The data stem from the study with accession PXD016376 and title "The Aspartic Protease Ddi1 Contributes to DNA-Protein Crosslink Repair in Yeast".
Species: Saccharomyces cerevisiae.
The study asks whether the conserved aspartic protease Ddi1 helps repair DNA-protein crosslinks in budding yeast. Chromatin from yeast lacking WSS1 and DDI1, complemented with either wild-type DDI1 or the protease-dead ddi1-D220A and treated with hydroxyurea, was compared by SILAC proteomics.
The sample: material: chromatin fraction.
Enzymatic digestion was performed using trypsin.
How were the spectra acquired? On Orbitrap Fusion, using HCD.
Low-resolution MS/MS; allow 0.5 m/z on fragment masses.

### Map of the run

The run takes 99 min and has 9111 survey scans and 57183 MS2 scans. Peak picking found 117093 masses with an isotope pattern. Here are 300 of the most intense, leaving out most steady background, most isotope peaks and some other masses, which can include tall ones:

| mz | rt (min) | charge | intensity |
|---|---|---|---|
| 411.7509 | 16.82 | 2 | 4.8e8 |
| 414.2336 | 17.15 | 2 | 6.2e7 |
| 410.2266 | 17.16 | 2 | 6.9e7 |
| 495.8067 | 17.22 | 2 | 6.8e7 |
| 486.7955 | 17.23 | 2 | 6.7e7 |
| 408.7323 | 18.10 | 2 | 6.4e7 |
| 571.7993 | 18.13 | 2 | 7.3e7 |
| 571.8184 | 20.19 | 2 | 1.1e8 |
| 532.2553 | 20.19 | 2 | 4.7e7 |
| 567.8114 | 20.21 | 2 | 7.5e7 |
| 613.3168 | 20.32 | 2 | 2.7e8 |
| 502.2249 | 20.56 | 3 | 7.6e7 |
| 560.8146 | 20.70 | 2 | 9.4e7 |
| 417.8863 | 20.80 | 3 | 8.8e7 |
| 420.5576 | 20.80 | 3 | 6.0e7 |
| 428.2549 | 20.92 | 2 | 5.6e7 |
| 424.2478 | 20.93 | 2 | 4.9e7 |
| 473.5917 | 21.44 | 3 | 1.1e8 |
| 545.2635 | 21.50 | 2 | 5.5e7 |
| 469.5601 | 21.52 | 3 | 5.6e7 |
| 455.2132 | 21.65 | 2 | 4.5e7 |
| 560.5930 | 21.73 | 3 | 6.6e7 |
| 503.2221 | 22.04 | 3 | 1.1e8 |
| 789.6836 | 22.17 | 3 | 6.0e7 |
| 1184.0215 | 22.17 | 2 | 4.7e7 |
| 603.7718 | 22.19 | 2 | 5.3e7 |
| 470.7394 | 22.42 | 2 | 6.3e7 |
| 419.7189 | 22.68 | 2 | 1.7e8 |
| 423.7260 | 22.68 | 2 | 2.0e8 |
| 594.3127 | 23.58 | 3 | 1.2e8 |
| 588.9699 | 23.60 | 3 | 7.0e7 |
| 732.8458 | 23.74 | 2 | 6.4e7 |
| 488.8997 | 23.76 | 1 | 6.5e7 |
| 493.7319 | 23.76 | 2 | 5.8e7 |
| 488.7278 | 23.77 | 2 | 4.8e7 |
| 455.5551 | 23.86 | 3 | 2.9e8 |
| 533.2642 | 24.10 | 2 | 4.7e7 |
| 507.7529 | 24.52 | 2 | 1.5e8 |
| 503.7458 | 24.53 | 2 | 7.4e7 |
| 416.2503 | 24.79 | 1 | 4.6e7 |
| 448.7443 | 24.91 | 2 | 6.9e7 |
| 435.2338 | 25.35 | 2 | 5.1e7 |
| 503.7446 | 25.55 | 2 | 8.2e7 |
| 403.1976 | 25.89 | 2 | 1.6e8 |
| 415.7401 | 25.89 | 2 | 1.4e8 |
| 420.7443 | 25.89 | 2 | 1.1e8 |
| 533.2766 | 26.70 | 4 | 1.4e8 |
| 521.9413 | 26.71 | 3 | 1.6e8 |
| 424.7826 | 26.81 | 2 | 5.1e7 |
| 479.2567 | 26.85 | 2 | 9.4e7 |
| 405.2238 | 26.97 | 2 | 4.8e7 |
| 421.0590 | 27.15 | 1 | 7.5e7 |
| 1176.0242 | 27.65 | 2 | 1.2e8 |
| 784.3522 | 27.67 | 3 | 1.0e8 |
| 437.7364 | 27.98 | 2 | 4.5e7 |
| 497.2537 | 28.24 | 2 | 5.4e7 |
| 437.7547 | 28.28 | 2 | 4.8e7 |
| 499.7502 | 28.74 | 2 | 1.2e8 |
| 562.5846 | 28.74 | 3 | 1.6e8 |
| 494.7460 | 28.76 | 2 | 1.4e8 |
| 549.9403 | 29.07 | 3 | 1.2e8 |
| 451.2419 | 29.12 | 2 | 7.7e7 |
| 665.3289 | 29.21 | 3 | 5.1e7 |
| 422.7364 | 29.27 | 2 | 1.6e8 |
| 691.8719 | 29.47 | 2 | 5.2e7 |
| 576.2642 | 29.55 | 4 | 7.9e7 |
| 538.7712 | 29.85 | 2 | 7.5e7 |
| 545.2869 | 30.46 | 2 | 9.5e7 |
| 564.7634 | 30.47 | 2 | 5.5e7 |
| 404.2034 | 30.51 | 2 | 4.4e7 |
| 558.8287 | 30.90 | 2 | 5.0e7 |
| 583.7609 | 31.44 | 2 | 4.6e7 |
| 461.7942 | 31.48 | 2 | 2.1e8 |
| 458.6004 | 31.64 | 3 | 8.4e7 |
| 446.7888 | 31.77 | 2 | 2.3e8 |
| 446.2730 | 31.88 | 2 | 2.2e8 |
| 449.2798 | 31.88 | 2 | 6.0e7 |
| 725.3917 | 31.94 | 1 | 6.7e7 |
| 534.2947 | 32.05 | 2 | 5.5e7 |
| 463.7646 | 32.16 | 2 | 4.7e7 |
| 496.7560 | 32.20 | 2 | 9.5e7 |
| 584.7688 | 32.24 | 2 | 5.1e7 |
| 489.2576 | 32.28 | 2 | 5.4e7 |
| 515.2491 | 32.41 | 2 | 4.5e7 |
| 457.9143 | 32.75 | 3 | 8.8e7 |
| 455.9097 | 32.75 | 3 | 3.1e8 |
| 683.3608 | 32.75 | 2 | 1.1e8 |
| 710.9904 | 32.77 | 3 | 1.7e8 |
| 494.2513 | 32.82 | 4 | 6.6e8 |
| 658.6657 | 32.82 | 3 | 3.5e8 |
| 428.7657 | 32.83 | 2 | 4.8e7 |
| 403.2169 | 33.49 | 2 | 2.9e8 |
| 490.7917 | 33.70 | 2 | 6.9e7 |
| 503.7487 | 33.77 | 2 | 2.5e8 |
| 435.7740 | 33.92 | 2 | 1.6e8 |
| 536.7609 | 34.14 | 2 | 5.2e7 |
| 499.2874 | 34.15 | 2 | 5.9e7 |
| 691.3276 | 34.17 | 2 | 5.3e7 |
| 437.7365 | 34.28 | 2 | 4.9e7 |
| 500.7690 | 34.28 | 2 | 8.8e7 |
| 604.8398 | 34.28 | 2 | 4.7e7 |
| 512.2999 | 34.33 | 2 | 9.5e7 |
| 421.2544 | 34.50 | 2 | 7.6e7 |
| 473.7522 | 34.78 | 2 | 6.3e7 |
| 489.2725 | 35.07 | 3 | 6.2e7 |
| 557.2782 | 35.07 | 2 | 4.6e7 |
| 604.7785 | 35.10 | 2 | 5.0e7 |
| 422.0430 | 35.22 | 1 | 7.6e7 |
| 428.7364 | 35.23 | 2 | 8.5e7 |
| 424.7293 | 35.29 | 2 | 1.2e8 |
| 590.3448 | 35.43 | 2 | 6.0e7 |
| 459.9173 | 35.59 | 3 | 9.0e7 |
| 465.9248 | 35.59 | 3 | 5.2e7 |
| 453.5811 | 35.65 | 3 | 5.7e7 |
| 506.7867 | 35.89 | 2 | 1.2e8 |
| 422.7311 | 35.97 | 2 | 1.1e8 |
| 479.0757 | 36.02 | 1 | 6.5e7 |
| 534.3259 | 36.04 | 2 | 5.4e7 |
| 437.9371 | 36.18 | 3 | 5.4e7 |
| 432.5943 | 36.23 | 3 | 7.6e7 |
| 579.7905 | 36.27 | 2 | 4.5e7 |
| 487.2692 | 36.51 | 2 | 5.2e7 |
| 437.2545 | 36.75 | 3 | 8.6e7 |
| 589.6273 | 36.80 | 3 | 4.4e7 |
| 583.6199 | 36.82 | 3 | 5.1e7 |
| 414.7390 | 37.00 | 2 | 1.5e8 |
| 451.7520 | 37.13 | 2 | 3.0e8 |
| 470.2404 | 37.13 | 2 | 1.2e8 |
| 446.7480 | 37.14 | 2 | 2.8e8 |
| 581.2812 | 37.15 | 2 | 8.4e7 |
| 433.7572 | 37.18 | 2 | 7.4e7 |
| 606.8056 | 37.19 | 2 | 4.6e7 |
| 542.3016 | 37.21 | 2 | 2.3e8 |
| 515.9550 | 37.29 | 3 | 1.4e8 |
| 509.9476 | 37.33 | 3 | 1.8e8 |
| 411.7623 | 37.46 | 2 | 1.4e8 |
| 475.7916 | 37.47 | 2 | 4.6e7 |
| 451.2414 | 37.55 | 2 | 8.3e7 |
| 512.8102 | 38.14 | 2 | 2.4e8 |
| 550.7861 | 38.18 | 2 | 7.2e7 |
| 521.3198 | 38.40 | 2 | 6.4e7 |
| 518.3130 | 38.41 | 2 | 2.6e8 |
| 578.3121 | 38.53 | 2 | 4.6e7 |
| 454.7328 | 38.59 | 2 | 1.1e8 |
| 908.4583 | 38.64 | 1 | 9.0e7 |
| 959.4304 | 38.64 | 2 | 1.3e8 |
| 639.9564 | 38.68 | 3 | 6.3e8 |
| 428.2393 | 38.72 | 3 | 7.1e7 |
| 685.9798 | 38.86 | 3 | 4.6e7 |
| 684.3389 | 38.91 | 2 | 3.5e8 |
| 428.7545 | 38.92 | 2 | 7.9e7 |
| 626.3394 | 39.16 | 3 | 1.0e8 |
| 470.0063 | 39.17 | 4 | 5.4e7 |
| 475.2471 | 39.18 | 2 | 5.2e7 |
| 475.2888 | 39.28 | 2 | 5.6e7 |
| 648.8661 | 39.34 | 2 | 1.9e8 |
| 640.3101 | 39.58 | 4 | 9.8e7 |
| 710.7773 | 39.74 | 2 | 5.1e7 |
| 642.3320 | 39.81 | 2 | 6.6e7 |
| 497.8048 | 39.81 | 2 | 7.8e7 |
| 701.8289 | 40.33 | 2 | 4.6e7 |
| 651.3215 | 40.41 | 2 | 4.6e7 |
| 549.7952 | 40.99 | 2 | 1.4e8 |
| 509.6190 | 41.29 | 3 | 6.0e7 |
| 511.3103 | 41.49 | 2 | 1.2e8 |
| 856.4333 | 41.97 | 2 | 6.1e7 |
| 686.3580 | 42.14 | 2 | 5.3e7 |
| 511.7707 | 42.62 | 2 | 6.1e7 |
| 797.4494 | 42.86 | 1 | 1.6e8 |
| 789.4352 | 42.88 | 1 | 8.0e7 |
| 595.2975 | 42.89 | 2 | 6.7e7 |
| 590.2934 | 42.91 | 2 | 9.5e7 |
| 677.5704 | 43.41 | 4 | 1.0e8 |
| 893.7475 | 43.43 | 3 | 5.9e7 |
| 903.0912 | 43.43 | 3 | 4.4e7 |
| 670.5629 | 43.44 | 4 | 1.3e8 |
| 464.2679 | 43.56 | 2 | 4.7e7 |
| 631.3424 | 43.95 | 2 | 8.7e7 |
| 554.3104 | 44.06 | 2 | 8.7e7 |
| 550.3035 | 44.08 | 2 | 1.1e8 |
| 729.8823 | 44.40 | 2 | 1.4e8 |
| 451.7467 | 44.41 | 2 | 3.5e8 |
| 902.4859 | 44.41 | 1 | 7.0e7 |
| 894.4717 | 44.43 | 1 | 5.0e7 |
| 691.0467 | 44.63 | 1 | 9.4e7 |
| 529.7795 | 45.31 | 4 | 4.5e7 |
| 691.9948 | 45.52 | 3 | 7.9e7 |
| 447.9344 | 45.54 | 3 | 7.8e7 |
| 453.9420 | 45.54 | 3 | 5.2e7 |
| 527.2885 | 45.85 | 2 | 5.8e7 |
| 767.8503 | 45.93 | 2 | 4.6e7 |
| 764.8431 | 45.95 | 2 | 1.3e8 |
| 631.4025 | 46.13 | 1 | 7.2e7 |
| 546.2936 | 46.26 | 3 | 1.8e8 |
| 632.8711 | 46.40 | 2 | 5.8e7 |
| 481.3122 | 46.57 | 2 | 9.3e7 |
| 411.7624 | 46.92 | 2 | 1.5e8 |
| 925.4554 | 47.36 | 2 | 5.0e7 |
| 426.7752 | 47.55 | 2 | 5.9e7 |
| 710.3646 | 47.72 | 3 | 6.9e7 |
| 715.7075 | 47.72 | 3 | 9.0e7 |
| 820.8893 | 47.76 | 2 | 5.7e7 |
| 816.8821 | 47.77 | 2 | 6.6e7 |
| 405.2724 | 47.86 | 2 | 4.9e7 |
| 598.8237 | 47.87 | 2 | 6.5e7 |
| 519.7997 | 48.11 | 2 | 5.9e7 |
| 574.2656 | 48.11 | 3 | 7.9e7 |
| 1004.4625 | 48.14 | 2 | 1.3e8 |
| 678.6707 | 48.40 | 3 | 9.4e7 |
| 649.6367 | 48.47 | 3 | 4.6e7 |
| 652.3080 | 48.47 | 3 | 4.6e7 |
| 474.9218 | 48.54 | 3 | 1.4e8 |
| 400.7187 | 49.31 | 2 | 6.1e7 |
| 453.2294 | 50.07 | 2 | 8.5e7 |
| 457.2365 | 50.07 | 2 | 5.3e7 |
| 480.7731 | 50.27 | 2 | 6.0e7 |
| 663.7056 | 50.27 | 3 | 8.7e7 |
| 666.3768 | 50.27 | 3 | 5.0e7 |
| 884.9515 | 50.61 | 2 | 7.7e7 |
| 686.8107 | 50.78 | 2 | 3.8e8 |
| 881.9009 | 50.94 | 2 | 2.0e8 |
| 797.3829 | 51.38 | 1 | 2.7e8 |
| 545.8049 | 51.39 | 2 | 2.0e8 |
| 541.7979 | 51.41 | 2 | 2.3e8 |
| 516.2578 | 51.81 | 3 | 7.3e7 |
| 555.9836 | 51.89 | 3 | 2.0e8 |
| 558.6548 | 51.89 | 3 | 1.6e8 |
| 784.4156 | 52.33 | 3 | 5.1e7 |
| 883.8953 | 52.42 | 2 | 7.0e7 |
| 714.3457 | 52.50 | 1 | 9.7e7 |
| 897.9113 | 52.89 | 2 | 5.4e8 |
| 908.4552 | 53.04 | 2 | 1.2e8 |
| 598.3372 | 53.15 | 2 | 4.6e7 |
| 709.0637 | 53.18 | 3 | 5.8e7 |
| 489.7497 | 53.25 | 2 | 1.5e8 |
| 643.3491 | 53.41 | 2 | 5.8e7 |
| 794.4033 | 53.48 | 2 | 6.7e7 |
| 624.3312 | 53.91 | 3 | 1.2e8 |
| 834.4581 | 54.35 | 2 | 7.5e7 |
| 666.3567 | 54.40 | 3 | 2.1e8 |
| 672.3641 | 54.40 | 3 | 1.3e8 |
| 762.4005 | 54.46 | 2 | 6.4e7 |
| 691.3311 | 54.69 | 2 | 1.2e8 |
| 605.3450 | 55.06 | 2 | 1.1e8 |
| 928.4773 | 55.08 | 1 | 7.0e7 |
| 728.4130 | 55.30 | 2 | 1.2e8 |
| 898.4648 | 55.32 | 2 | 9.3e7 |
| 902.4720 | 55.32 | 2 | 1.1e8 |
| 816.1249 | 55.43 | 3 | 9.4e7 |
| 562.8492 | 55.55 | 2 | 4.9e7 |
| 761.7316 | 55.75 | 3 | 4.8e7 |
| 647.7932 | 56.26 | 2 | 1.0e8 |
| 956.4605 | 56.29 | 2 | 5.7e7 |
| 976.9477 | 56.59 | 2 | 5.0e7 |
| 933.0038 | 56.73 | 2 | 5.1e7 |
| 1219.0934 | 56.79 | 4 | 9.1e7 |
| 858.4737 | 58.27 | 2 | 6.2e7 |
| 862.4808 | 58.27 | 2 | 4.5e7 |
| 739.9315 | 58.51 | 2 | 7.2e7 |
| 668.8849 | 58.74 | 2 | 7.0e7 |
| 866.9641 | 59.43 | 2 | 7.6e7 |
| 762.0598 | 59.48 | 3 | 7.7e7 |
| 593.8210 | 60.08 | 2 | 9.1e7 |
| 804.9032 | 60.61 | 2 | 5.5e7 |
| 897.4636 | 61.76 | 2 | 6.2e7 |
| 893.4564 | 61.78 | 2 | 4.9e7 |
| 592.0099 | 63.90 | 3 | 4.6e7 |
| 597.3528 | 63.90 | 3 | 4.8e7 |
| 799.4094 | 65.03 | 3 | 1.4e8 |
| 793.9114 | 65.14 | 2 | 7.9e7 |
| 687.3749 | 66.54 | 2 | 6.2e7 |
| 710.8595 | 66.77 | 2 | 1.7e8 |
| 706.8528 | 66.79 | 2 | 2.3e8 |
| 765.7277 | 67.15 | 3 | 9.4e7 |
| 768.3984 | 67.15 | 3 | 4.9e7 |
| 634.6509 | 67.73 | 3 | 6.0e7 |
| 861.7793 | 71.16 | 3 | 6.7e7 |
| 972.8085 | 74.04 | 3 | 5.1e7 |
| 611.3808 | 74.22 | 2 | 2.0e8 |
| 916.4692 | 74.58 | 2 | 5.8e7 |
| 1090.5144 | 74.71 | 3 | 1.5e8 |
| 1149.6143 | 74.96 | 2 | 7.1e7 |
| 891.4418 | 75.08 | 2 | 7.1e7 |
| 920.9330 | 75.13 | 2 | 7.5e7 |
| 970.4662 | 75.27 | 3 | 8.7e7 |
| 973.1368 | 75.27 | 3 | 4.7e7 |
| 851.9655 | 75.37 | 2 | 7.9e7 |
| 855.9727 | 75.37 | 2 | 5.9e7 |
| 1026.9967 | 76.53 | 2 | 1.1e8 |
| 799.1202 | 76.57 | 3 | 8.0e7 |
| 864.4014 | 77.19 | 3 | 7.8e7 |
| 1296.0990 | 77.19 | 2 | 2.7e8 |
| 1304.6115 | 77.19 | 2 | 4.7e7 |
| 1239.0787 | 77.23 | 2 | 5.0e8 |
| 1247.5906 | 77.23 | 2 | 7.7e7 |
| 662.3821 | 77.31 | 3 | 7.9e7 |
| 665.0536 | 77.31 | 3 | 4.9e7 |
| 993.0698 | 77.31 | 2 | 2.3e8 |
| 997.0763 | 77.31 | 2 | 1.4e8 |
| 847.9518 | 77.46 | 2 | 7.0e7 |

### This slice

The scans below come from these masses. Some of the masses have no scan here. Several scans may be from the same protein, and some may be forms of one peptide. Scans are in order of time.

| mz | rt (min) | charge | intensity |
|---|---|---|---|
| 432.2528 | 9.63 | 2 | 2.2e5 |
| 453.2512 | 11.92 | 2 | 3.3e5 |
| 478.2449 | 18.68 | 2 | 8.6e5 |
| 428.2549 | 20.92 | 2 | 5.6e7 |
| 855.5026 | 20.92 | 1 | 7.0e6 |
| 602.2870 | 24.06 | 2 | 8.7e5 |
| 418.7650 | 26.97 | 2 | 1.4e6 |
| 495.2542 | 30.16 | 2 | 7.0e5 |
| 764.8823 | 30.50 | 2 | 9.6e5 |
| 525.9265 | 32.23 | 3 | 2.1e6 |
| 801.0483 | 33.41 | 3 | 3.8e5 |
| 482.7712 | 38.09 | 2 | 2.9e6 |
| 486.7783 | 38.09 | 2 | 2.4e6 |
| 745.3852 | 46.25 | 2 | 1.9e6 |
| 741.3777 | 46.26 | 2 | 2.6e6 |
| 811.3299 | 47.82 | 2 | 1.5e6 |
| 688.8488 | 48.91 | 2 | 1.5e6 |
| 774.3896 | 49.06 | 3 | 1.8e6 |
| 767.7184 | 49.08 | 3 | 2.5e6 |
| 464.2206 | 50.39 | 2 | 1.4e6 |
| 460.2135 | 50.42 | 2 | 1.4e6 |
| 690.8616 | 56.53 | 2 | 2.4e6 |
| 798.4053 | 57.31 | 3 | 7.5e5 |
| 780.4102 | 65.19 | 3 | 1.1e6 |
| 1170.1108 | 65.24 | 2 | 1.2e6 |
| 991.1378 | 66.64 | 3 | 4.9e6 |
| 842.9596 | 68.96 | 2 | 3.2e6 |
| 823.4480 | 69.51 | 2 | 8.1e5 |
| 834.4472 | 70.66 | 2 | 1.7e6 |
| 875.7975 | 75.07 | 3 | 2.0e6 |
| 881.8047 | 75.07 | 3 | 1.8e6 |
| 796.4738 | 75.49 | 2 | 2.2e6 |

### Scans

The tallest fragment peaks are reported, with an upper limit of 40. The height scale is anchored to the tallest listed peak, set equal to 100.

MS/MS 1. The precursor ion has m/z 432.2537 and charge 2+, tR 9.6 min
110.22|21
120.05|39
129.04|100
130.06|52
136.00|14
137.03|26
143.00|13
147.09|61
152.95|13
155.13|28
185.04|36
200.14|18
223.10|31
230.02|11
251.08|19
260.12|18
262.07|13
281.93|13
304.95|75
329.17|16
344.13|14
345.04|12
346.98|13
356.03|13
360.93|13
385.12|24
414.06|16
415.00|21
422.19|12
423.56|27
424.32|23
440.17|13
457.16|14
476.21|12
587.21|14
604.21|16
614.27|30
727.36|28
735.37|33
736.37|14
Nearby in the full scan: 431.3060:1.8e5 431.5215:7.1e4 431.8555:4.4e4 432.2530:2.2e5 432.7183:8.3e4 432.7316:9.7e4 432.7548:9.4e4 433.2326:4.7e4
Peak labels: immonium F 120.05; y1-H2O 129.04; y1 147.09; b2 200.14; y2 260.12; b4-NH3 440.17; b4 457.16; b5-NH3 587.21; b5 604.21; y6 735.37; y6 13C 736.37
Ranked matches:
1. KAQEFIK, firm, 98%

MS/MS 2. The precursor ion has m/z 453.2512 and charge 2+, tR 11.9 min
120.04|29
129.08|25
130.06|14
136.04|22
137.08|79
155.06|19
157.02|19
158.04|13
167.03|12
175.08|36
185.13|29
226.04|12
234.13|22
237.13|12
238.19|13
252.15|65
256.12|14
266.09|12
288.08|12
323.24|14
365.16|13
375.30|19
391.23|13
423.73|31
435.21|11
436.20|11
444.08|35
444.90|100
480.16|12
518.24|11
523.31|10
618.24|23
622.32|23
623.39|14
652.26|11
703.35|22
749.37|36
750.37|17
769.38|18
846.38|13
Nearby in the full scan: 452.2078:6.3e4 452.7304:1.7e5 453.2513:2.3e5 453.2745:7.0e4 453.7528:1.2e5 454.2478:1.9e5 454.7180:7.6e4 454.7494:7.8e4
Peak labels: a1 129.08; immonium Y 136.04; y1-H2O 157.02; y1 175.08; a2 226.04; b2-NH3 237.13; y2 288.08; b3-H2O 323.24; y6++ 375.30; precursor-H2O++ 444.08; b5 618.24; y5 652.26; y6 749.37; y6 13C 750.37
Ranked matches:
1. RPSYNIR, firm, 98%

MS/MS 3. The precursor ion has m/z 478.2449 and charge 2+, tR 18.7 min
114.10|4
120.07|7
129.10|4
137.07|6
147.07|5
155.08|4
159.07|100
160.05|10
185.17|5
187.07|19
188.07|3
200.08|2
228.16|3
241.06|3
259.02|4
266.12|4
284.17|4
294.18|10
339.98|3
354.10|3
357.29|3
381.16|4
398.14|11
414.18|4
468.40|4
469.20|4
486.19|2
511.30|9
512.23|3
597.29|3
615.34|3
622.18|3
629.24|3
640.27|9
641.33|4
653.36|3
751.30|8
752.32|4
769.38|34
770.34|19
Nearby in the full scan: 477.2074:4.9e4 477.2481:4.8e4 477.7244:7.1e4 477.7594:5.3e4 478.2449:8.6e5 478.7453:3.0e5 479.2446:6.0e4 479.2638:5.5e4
Peak labels: y1-H2O 137.07; y1 155.08; a2 159.07; b2 187.07; y2-H2O 266.12; y2 284.17; y3-NH3 381.16; y3 398.14; precursor-H2O++ 469.20; y4 511.30; y4 13C 512.23; y5 640.27; y5 13C 641.33; y6-H2O 751.30; y6 769.38; y6 13C 770.34
Ranked matches:
1. SVEELNEK(+8), firm, 99%

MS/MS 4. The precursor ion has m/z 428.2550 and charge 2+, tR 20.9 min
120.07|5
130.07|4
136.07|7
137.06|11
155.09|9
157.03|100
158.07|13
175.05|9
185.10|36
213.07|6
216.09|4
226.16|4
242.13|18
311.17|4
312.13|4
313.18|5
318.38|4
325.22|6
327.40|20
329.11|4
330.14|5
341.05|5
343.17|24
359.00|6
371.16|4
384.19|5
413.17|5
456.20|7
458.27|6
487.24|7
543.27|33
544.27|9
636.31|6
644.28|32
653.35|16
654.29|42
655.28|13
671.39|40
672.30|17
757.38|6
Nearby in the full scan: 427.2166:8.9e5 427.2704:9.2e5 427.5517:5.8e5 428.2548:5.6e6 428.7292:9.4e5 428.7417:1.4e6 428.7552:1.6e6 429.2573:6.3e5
Peak labels: y1-H2O 137.06; y1 155.09; a2 157.03; b2 185.10; y2 242.13; b3 313.18; y3-H2O 325.22; y6-H2O++ 327.40; y3 343.17; y4 456.20; y5 543.27; y5 13C 544.27; y6-H2O 653.35; y6-NH3 654.29; y6-NH3 13C 655.28; y6 671.39; y6 13C 672.30
Ranked matches:
1. ALQSLTSK(+8), firm, 99%

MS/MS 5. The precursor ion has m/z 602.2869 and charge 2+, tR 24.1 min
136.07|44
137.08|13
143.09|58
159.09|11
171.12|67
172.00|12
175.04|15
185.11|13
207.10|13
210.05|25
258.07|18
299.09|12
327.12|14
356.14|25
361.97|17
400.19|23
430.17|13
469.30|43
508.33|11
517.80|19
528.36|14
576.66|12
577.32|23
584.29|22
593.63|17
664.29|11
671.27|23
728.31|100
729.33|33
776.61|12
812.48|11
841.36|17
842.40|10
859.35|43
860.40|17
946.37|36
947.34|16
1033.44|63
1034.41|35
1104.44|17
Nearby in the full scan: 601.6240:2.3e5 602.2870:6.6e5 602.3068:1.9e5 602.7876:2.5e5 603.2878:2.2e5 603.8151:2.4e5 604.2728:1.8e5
Peak labels: a2 143.09; b2 171.12; y1 185.11; b3 258.07; y2 299.09; b4-H2O 327.12; y3 356.14; y8++ 430.17; y4 469.30; y10-H2O++ 508.33; y5 584.29; y6 671.27; y7 728.31; y7 13C 729.33; y8-H2O 841.36; y8-H2O 13C 842.40; y8 859.35; y8 13C 860.40; y9 946.37; y9 13C 947.34; y10 1033.44; y10 13C 1034.41; y11 1104.44
Ranked matches:
1. VASSMGSDIGNR(+10), firm, 99%

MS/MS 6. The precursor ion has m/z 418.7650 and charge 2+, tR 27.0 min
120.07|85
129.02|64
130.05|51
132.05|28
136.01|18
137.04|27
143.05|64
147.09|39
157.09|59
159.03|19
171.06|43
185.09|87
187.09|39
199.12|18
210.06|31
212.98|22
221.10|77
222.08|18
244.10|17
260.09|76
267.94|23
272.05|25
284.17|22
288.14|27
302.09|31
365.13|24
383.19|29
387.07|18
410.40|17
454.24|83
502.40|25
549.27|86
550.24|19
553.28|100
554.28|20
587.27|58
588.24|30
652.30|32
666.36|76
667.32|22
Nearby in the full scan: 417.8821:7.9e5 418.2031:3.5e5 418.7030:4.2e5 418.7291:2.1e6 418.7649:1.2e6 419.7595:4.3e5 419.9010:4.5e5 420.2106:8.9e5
Peak labels: a2 143.05; b2 171.06; y1 185.09; b3 284.17; y3-H2O or b4-H2O 365.13; y3 or b4 383.19; y4 454.24; y5 553.28; y5 13C 554.28; b7 652.30; y6 666.36; y6 13C 667.32
Ranked matches:
1. AVIVAPTR(+10), firm, 99%

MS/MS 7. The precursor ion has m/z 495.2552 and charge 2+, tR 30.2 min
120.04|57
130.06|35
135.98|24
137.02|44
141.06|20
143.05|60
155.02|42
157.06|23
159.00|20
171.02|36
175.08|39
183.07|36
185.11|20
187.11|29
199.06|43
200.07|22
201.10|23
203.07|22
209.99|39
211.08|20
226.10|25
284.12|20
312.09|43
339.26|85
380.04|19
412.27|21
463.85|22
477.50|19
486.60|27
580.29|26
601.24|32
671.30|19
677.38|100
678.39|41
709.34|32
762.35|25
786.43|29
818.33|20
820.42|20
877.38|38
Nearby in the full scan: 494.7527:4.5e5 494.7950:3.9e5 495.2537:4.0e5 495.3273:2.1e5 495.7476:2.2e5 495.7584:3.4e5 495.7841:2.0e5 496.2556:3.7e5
Peak labels: immonium F 120.04; y1-H2O 137.02; y1 155.02; a2 203.07; y2 226.10; y3 339.26
Ranked matches:
1. DDSVSFIAK(+8), firm, 98%

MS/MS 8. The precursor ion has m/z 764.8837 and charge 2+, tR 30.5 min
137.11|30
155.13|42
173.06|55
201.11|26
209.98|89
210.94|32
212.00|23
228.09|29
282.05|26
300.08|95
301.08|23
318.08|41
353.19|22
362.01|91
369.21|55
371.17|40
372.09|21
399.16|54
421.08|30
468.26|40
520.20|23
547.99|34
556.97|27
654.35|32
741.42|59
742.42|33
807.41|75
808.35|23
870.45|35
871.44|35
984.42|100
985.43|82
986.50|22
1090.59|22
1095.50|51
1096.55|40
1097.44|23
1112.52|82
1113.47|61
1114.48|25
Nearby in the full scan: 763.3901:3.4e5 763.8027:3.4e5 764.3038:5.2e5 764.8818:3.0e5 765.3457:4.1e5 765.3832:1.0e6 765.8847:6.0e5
Peak labels: y1-H2O 137.11; y1 155.13; b3-H2O 300.08; b3 318.08; y3 369.21; y7++ 371.17; b4-H2O 399.16; y4 468.26; y10++ 556.97; y6 654.35; y7 741.42; y7 13C 742.42; y8 870.45; y9 984.42; y10 1112.52; y10 13C 1113.47
Ranked matches:
1. ESTVQNESGEVTLK(+8), firm, 99%

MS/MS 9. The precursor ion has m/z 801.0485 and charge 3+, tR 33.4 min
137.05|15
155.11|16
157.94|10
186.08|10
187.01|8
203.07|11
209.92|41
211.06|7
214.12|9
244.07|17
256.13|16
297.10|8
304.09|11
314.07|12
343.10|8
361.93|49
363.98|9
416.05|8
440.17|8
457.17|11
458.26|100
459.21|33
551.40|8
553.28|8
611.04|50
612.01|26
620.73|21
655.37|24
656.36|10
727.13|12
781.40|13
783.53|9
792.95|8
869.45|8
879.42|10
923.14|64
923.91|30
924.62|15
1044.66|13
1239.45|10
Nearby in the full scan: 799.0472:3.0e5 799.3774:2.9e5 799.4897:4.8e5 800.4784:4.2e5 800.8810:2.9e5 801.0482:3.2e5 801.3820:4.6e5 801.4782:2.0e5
Peak labels: y1-H2O 137.05; y1 155.11; a2 or b3++ 157.94; b2 186.08; b3-NH3 297.10; b3 314.07; y4 416.05; y16+++ 551.40; y5 553.28; y7 781.40; y18++ 923.14; y21++ 1044.66
Ranked matches:
1. NAQGGEPPILAGNSANEPMHSSSK(+8), good, 90%

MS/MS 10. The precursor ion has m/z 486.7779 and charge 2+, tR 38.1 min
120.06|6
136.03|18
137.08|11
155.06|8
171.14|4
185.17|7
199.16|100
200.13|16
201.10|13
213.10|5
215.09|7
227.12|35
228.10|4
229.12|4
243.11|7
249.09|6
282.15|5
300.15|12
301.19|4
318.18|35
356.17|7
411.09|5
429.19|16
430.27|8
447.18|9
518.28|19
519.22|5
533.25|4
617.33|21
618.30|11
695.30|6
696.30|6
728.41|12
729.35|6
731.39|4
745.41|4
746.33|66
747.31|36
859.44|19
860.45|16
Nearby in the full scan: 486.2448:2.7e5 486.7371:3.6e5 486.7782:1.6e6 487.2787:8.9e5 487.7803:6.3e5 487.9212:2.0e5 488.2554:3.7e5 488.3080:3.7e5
Peak labels: immonium Y 136.03; y1 155.06; a2 199.16; b2 227.12; y2-H2O 300.15; y2 318.18; b3 356.17; y3-H2O 429.19; y3 447.18; y4 518.28; y4 13C 519.22; y5 617.33; y5 13C 618.30; y6-H2O 728.41; y6 746.33; y6 13C 747.31; y7 859.44
Ranked matches:
1. LLEVAEYK(+8), firm, 99%

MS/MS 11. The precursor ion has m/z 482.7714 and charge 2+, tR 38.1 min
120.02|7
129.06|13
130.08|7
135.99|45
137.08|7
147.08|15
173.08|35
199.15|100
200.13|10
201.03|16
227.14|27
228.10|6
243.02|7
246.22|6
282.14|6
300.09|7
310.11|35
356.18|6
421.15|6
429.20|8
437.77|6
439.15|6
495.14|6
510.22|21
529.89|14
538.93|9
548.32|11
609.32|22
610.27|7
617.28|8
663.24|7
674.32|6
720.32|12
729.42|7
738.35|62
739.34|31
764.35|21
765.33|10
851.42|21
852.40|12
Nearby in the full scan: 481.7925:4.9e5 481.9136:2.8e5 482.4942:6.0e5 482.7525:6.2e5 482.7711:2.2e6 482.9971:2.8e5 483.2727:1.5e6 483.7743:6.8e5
Compared with scan 10, this peptide measures about 8.01 Da lighter. Recurring here: scan 10's b2 and b3. Moved by the same mass: scan 10's y1 to 147.08, y2 to 310.11, y3 to 439.15, y4 to 510.22, y5 to 609.32.
Peak labels: y1-H2O 129.06; immonium Y 135.99; y1 147.08; a2 199.15; b2 227.14; y2 310.11; b3 356.18; y3-H2O 421.15; y3 439.15; y4 510.22; y5 609.32; y5 13C 610.27; y6-H2O 720.32; y6 738.35; y6 13C 739.34; y7 851.42; y7 13C 852.40
Ranked matches:
1. LLEVAEYK, firm, 99%

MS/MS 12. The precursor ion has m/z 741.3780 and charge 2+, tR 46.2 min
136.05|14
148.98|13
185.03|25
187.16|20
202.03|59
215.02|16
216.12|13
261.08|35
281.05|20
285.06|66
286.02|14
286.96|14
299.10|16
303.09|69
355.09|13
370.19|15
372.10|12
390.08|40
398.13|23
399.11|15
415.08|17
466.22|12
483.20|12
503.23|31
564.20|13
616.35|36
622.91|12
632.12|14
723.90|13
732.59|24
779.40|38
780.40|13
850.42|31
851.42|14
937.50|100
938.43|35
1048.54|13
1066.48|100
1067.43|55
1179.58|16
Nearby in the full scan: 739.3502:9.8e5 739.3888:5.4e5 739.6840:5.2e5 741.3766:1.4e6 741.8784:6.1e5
Peak labels: immonium Y 136.05; b2-NH3 185.03; y2-NH3 187.16; b2 202.03; y3 261.08; b3-H2O 285.06; b3 303.09; y4-H2O 372.10; y4 390.08; b4-H2O 398.13; y5 503.23; y6 616.35; b6 632.12; precursor-H2O++ 732.59; y7 779.40; y7 13C 780.40; y8 850.42; y8 13C 851.42; y9 937.50; y9 13C 938.43; y10-H2O 1048.54; y10 1066.48; y10 13C 1067.43; y11 1179.58
Ranked matches:
1. SNTLESAYLIEGGK, firm, 99%

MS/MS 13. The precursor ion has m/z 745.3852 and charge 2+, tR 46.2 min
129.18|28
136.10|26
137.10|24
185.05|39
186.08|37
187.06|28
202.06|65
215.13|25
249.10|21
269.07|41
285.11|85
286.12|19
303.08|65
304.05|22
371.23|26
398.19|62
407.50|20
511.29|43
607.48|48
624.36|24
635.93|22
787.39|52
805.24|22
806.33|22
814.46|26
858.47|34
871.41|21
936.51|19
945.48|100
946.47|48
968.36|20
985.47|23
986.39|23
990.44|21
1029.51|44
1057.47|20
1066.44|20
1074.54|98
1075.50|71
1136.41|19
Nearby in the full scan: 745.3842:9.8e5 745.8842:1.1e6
Against scan 12, this peptide measures about 8.01 Da heavier. Shared peaks include scan 12's b2 and b3. Moved by the same mass: that scan's y3 to 269.07, y4 to 398.19, y5 to 511.29, y6 to 624.36, y7 to 787.39.
Peak labels: immonium Y 136.10; b2-NH3 185.05; b2 202.06; y3 269.07; b3-H2O 285.11; b3 303.08; y4 398.19; y5 511.29; y6 624.36; y12-H2O++ 635.93; y7 787.39; y8 858.47; y9 945.48; y9 13C 946.47; y10-NH3 1057.47; y10 1074.54; y10 13C 1075.50
Ranked matches:
1. SNTLESAYLIEGGK(+8), firm, 99%

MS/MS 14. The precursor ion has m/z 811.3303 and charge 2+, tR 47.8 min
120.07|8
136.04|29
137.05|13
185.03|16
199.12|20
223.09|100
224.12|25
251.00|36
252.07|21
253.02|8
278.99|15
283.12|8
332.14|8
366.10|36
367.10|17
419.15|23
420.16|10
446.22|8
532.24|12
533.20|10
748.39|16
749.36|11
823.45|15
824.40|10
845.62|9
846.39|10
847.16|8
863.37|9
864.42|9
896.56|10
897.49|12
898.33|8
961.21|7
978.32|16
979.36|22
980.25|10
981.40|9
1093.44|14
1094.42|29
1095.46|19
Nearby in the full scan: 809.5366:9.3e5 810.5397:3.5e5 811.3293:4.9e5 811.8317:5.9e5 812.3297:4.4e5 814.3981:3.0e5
Peak labels: immonium F 120.07; immonium Y 136.04; y1 185.03; a2 223.09; b2 251.00; y2 332.14; b3 366.10; y3 419.15; y4 532.24; y6 748.39; y7 863.37; b8 961.21; y8 978.32; y9 1093.44
Ranked matches:
1. SYDYDDDSEISFR(+10), firm, 99%

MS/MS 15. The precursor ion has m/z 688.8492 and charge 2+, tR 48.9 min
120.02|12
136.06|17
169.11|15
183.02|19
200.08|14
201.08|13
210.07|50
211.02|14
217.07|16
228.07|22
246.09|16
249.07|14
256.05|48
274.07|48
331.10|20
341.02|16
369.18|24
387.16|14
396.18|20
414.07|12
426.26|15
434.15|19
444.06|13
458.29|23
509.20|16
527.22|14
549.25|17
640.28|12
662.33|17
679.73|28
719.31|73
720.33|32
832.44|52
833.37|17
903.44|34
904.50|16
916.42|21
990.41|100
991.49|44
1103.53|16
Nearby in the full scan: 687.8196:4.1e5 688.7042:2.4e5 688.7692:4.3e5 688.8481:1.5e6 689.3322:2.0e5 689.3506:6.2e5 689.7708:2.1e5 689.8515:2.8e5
Peak labels: a3 246.09; b3-H2O 256.05; b3 274.07; b4-H2O 369.18; b4 387.16; y4 434.15; b6-H2O 527.22; y5 549.25; b7-H2O 640.28; y6 662.33; precursor-H2O++ 679.73; y7 719.31; y7 13C 720.33; y8 832.44; y8 13C 833.37; y9 903.44; y9 13C 904.50; y10 990.41; y10 13C 991.49; y11 1103.53
Ranked matches:
1. DGTISALGLDSAEK, firm, 99%

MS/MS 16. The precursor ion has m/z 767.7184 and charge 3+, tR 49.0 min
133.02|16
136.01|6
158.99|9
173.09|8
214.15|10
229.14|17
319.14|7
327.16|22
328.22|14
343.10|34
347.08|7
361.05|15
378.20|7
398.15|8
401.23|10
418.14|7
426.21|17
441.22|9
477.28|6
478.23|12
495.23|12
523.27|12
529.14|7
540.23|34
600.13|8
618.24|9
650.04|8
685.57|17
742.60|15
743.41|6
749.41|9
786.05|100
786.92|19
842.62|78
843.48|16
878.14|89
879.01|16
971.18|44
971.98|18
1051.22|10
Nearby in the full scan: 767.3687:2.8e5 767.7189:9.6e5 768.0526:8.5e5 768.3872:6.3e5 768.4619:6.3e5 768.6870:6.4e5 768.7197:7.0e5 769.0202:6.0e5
Peak labels: immonium W 158.99; a2 173.09; b3-H2O 343.10; b3 361.05; y3 401.23; b4-H2O 529.14; b5-H2O 600.13; b5 618.24; y12++ 650.04; y13++ 685.57; y14++ 742.60; y15++ 786.05; y16++ 842.62; y17++ 878.14; y18++ 971.18; y19++ 1051.22
Ranked matches:
1. EAC(cam)WAISNASSGGLQRPDIIR, good, 90%

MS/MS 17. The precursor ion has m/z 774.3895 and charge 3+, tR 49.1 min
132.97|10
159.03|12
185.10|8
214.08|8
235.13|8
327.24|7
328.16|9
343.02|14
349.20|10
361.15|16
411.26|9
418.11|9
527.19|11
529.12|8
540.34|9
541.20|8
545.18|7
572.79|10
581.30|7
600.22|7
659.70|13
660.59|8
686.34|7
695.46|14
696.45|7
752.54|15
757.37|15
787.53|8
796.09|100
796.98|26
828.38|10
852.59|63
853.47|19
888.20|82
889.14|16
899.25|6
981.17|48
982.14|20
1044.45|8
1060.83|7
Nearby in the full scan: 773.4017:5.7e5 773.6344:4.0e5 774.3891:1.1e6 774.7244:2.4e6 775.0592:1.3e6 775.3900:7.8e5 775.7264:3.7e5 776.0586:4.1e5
Relative to scan 16, this peptide measures about 20.01 Da heavier. Recurring here: that scan's b3. Shifted by that mass, divided by the ion's charge: scan 16's y12++ to 659.70, y13++ to 695.46, y14++ to 752.54, y15++ to 796.09, y16++ to 852.59.
Peak labels: immonium W 159.03; y1 185.10; b3-H2O 343.02; b3 361.15; y3 411.26; b4-H2O 529.12; y10++ 572.79; b5-H2O 600.22; y12++ 659.70; y13-H2O++ 686.34; y13++ 695.46; y14++ 752.54; y15++ 796.09; y16++ 852.59; y17++ 888.20; y18++ 981.17
Ranked matches:
1. EAC(cam)WAISNASSGGLQR(+10)PDIIR(+10), firm, 99%

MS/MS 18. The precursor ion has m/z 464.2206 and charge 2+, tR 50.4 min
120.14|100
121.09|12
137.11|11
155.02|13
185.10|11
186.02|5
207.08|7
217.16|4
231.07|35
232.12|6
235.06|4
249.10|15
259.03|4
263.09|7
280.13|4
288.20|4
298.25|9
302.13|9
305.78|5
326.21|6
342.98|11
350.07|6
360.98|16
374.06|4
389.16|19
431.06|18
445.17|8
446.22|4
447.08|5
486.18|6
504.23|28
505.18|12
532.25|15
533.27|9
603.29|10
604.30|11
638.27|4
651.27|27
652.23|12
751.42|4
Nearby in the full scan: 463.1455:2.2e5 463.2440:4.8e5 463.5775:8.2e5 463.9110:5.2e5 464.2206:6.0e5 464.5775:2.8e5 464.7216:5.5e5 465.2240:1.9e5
Peak labels: immonium F 120.14; y1-H2O 137.11; y1 155.02; a2 249.10; b2-H2O 259.03; y2 302.13; y5++ 326.21; y3 389.16; y4-H2O 486.18; y4 504.23; y4 13C 505.18; y5 651.27; y5 13C 652.23
Ranked matches:
1. EFFDSFK(+8), firm, 99%

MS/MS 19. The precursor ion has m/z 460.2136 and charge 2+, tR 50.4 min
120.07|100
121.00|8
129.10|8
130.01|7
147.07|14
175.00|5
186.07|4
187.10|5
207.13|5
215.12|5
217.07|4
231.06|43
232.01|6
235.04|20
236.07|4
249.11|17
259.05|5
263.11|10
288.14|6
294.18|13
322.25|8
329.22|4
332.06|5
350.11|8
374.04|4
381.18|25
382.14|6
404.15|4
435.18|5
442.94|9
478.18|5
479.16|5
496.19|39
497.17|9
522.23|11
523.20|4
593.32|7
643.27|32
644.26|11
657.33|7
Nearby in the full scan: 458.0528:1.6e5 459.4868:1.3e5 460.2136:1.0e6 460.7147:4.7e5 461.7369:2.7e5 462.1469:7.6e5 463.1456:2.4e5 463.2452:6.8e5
Compared with scan 18, the neutral mass is about 8.01 Da lighter. Moved by the same mass: that scan's y1 to 147.07, y2 to 294.18, y3 to 381.18, y4 to 496.19, y5 to 643.27.
Peak labels: immonium F 120.07; y1-H2O 129.10; y1 147.07; a2 249.11; b2-H2O 259.05; y2 294.18; y5++ 322.25; y3 381.18; y3 13C 382.14; y4-H2O 478.18; y4 496.19; y4 13C 497.17; y5 643.27; y5 13C 644.26
Ranked matches:
1. EFFDSFK, firm, 99%

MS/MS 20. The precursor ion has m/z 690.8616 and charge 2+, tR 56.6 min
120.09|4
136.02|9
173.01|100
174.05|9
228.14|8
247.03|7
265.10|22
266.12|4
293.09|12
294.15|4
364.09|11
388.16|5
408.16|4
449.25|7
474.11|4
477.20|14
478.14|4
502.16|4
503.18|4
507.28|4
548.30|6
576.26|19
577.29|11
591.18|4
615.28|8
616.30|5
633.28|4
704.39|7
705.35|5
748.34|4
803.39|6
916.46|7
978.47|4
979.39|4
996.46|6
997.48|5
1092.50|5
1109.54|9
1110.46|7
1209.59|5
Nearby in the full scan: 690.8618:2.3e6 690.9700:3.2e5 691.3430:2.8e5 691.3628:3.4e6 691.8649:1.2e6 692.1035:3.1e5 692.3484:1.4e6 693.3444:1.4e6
Peak labels: immonium Y 136.02; y2 173.01; a2 265.10; b2 293.09; b3-H2O 388.16; b4-H2O 502.16; b5-H2O 615.28; y7 748.34; b8-H2O 978.47; b8-NH3 979.39; b8 996.46; b8 13C 997.48; b9-NH3 1092.50; b9 1109.54; b9 13C 1110.46
Ranked matches:
1. EYLNLPEHIVPG, good, 90%

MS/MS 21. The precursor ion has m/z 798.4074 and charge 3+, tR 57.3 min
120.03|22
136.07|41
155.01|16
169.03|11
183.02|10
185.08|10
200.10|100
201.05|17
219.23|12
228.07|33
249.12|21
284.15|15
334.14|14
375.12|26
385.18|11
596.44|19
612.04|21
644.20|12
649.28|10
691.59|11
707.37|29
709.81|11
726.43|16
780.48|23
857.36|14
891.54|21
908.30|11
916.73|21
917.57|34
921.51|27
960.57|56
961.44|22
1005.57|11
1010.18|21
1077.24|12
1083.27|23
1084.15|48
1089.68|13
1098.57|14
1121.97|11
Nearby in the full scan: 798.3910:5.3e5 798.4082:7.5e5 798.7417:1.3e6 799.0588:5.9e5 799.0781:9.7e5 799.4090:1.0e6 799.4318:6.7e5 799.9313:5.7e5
Peak labels: immonium F 120.03; y1 155.01; a2 200.10; b2 228.07; b3 375.12; y5 612.04; y11-H2O++ 644.20; b16++ 891.54; y16++ 916.73; y17++ 960.57; y18++ 1010.18; y9 1077.24; y19++ 1083.27
Ranked matches:
1. NIFVSPSLTEIDK(+8)VDDNDDLK(+8), firm, 99%

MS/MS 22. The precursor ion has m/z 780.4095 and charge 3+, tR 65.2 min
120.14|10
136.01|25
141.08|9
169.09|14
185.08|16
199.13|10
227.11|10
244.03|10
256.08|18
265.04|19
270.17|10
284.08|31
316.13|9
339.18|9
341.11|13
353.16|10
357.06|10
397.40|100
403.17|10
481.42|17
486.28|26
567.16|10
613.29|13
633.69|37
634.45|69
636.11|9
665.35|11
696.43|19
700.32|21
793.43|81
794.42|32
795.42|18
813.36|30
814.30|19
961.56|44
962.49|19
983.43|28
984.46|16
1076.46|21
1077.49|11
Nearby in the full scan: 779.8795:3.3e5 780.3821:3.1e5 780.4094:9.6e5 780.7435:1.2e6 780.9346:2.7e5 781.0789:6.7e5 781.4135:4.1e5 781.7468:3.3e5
Peak labels: immonium Y 136.01; b2 244.03; b3-H2O 339.18; b3 357.06; y7++ 397.40; y9++ 481.42; y4 486.28; b5 613.29; y6 696.43; b6 700.32; y7 793.43; y7 13C 794.42; b7 813.36; b7 13C 814.30; y9 961.56; y9 13C 962.49; y10 1076.46; y10 13C 1077.49
Ranked matches:
1. ENLQQSLYSSIDPAPPLPLEK, firm, 99%

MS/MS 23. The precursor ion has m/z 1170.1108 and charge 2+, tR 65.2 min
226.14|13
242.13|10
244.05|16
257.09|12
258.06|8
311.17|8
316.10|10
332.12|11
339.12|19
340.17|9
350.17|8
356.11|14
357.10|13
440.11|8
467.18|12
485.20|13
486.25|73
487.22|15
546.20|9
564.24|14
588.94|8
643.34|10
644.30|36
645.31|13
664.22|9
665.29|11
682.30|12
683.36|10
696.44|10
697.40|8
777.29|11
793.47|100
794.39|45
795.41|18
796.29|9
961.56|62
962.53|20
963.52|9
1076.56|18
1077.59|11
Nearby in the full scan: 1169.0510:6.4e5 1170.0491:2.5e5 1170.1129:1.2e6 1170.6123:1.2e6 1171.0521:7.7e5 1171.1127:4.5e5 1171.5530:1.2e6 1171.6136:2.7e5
The same neutral mass as scan 22, in a different charge state and at about the same time. The peaks in common include scan 22's b2, b3, y4, y6, y7, y9 and y10.
Peak labels: b2-H2O 226.14; b2 244.05; b3-H2O 339.12; b3 357.10; b4-H2O 467.18; b4 485.20; y4 486.25; y4 13C 487.22; b6-H2O 682.30; y6 696.44; y7 793.47; y7 13C 794.39; y9 961.56; y9 13C 962.53; y10 1076.56; y10 13C 1077.59
Ranked matches:
1. ENLQQSLYSSIDPAPPLPLEK, good, 90%

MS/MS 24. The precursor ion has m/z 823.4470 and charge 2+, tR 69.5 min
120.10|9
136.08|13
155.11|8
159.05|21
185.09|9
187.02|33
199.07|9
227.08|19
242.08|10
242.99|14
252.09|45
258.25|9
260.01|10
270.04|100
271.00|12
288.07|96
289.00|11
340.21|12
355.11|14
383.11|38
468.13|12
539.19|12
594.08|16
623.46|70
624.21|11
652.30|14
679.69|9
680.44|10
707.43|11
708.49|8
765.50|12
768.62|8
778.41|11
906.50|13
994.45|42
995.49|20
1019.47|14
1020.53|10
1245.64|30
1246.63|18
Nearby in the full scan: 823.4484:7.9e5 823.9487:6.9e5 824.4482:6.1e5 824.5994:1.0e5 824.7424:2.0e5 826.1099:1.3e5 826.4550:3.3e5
Peak labels: y1 155.11; a2 159.05; b2 187.02; y2 252.09; a3 260.01; b3-H2O 270.04; b3 288.07; b4-H2O 383.11; y11++ 623.46; y6 707.43; y7 778.41; y8 906.50; y9 1019.47; y9 13C 1020.53; y11 1245.64; y11 13C 1246.63
Ranked matches:
1. DATIPELQALLNDPK(+8), firm, 99%

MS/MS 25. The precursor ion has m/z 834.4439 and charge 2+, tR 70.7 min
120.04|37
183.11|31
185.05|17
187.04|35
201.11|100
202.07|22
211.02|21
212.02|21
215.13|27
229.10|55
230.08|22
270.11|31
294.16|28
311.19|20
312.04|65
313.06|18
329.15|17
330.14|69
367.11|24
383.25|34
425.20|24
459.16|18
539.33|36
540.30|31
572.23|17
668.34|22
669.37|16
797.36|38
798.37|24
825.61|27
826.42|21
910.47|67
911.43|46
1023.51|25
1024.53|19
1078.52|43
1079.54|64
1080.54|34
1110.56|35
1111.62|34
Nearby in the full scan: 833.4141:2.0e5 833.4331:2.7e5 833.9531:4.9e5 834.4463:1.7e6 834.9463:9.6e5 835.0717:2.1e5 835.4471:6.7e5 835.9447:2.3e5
Peak labels: a2 201.11; b2-H2O 211.02; b2 229.10; y2 270.11; b3-H2O 312.04; b3 330.14; y3 383.25; b4-H2O 425.20; y5 539.33; y6 668.34; y7 797.36; y7 13C 798.37; precursor-H2O++ 825.61; y8 910.47; y8 13C 911.43; y9 1023.51; y9 13C 1024.53; y10 1110.56
Ranked matches:
1. EVTLDSLLEEGVLDK(+8), firm, 99%

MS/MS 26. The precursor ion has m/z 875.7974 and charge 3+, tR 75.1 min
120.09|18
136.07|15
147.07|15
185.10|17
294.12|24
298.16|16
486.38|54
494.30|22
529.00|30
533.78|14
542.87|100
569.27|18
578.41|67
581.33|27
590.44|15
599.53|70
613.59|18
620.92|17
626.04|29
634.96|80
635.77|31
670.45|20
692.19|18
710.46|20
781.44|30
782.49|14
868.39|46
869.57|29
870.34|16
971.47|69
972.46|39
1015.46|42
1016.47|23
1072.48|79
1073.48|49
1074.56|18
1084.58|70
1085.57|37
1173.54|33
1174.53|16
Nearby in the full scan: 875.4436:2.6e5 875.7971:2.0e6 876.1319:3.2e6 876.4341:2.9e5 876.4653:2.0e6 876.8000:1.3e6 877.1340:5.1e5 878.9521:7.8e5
Peak labels: immonium F 120.09; b2++ 136.07; y1 147.07; y2 294.12; b9++ 486.38; y4 494.30; b10++ 542.87; y5 581.33; b11++ 599.53; b12-H2O++ 626.04; b12++ 634.96; y13-H2O++ 670.45; y6 710.46; y7 781.44; y7 13C 782.49; y8 868.39; y8 13C 869.57; b9 971.47; b9 13C 972.46; y9 1015.46; y9 13C 1016.47; y10 1072.48; y10 13C 1073.48; b10 1084.58; b10 13C 1085.57; y11 1173.54; y11 13C 1174.53
Ranked matches:
1. LRDIGTDEAILALATGFSAESSLFK, firm, 99%

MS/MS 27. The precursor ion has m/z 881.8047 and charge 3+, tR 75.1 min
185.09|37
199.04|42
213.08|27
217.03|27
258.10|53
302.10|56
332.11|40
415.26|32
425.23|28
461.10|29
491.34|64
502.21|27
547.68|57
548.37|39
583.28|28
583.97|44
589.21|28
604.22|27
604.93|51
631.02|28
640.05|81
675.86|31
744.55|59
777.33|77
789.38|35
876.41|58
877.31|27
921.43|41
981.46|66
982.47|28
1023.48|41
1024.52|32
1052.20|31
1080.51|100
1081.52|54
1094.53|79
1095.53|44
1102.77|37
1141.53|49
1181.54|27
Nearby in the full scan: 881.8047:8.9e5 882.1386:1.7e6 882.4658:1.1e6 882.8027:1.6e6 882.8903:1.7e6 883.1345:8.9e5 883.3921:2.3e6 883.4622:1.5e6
Peak labels: y2 302.10; y3 415.26; b9++ 491.34; y4 502.21; b10++ 547.68; y5 589.21; b11++ 604.22; b12-H2O++ 631.02; b12++ 640.05; y7 789.38; y8 876.41; y8 13C 877.31; b9 981.46; b9 13C 982.47; y9 1023.48; y9 13C 1024.52; y10 1080.51; y10 13C 1081.52; b10 1094.53; b10 13C 1095.53; y11 1181.54
Ranked matches:
1. LR(+10)DIGTDEAILALATGFSAESSLFK(+8), firm, 99%

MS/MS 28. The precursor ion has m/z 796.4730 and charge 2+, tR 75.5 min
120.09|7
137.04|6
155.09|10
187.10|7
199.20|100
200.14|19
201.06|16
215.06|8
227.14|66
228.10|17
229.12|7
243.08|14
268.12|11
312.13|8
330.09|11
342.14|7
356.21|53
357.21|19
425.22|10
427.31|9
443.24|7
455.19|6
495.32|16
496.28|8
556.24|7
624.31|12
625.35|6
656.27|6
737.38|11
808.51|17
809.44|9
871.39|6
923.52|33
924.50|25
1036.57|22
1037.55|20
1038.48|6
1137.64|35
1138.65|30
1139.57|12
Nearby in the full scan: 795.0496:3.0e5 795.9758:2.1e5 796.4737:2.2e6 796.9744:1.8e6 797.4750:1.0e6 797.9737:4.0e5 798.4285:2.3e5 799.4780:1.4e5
Peak labels: y1-H2O 137.04; y1 155.09; a2 199.20; b2 227.14; y2 268.12; b3 356.21; b3 13C 357.21; a4 427.31; b4 455.19; y4 495.32; b5 556.24; y5 624.31; y5 13C 625.35; y6 737.38; y7 808.51; y7 13C 809.44; y8 923.52; y8 13C 924.50; y9 1036.57; y10 1137.64; y10 13C 1138.65
Ranked matches:
1. IIEVTLDALENILK(+8), firm, 99%

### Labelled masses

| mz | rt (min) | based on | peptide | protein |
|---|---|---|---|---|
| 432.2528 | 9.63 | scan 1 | KAQEFIK | RRP17 |
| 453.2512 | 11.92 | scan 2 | RPSYNIR | NAB6 |
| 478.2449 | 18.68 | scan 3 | SVEELNEK(+8) | AAH1 |
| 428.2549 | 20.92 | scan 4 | ALQSLTSK(+8) | RPS10A (or a close relative) |
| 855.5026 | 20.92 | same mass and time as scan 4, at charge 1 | ALQSLTSK(+8) | RPS10A (or a close relative) |
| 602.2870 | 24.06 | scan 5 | VASSMGSDIGNR(+10) | NAB6 |
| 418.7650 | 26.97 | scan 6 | AVIVAPTR(+10) | MSS116 |
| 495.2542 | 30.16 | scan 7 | DDSVSFIAK(+8) | TAT1 |
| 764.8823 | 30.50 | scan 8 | ESTVQNESGEVTLK(+8) | NAB6 |
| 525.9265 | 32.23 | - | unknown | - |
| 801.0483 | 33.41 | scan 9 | NAQGGEPPILAGNSANEPMHSSSK(+8) | AKL1 |
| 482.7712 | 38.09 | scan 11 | LLEVAEYK | SRP1 |
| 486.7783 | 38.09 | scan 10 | LLEVAEYK(+8) | SRP1 |
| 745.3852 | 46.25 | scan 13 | SNTLESAYLIEGGK(+8) | NAB6 |
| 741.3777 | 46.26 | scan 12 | SNTLESAYLIEGGK | NAB6 |
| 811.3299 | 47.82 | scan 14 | SYDYDDDSEISFR(+10) | MSS116 |
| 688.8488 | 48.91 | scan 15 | DGTISALGLDSAEK | AAH1 |
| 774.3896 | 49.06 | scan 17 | EAC(cam)WAISNASSGGLQR(+10)PDIIR(+10) | SRP1 |
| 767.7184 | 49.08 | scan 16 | EAC(cam)WAISNASSGGLQRPDIIR | SRP1 |
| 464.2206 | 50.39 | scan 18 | EFFDSFK(+8) | TAT1 |
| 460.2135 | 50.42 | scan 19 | EFFDSFK | TAT1 |
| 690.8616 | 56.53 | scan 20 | EYLNLPEHIVPG | RPS10A (or a close relative) |
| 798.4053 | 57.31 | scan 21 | NIFVSPSLTEIDK(+8)VDDNDDLK(+8) | TAT1 |
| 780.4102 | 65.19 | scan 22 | ENLQQSLYSSIDPAPPLPLEK | LIA1 |
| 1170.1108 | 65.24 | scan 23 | ENLQQSLYSSIDPAPPLPLEK | LIA1 |
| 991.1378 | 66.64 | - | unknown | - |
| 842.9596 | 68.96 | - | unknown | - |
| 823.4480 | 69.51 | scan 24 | DATIPELQALLNDPK(+8) | LIA1 |
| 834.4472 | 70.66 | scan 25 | EVTLDSLLEEGVLDK(+8) | MSS116 |
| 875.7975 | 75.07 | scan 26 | LRDIGTDEAILALATGFSAESSLFK | LIA1 |
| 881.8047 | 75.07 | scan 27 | LR(+10)DIGTDEAILALATGFSAESSLFK(+8) | LIA1 |
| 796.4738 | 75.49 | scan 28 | IIEVTLDALENILK(+8) | SRP1 |

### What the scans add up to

- Scans 2, 5, 8, 12 and 13: 4 peptides of RNA-binding protein NAB6 (NAB6, Q03735). These scans cover residues 237-250, 642-653, 822-835 and 879-885 of its 1134 residues.
- Scans 3 and 15: 2 peptides of Adenine deaminase (AAH1, P53909). These scans cover residues 46-53 and 165-178 of its 347 residues.
- Scans 4 and 20: 2 peptides of Small ribosomal subunit protein eS10A (RPS10A, Q08745). These scans cover residues 45-52 and 78-89 of its 105 residues. Each could also come from a close relative.
- Scans 6, 14 and 25: 3 peptides of ATP-dependent RNA helicase MSS116, mitochondrial (MSS116, P15424). These scans cover residues 101-115, 183-190 and 606-618 of its 664 residues.
- Scans 7, 18, 19 and 21: 3 peptides of Valine/tyrosine/tryptophan amino-acid permease 1 (TAT1, P38085). These scans cover residues 2-10, 65-71 and 571-591 of its 619 residues.
- Scans 10, 11, 16, 17 and 28: 3 peptides of Importin subunit alpha (SRP1, Q02821). These scans cover residues 391-398, 402-422 and 444-457 of its 542 residues.
- Scans 22, 23, 24, 26 and 27: 3 peptides of Deoxyhypusine hydroxylase (LIA1, P47120). These scans cover residues 164-199 and 212-236 of its 325 residues.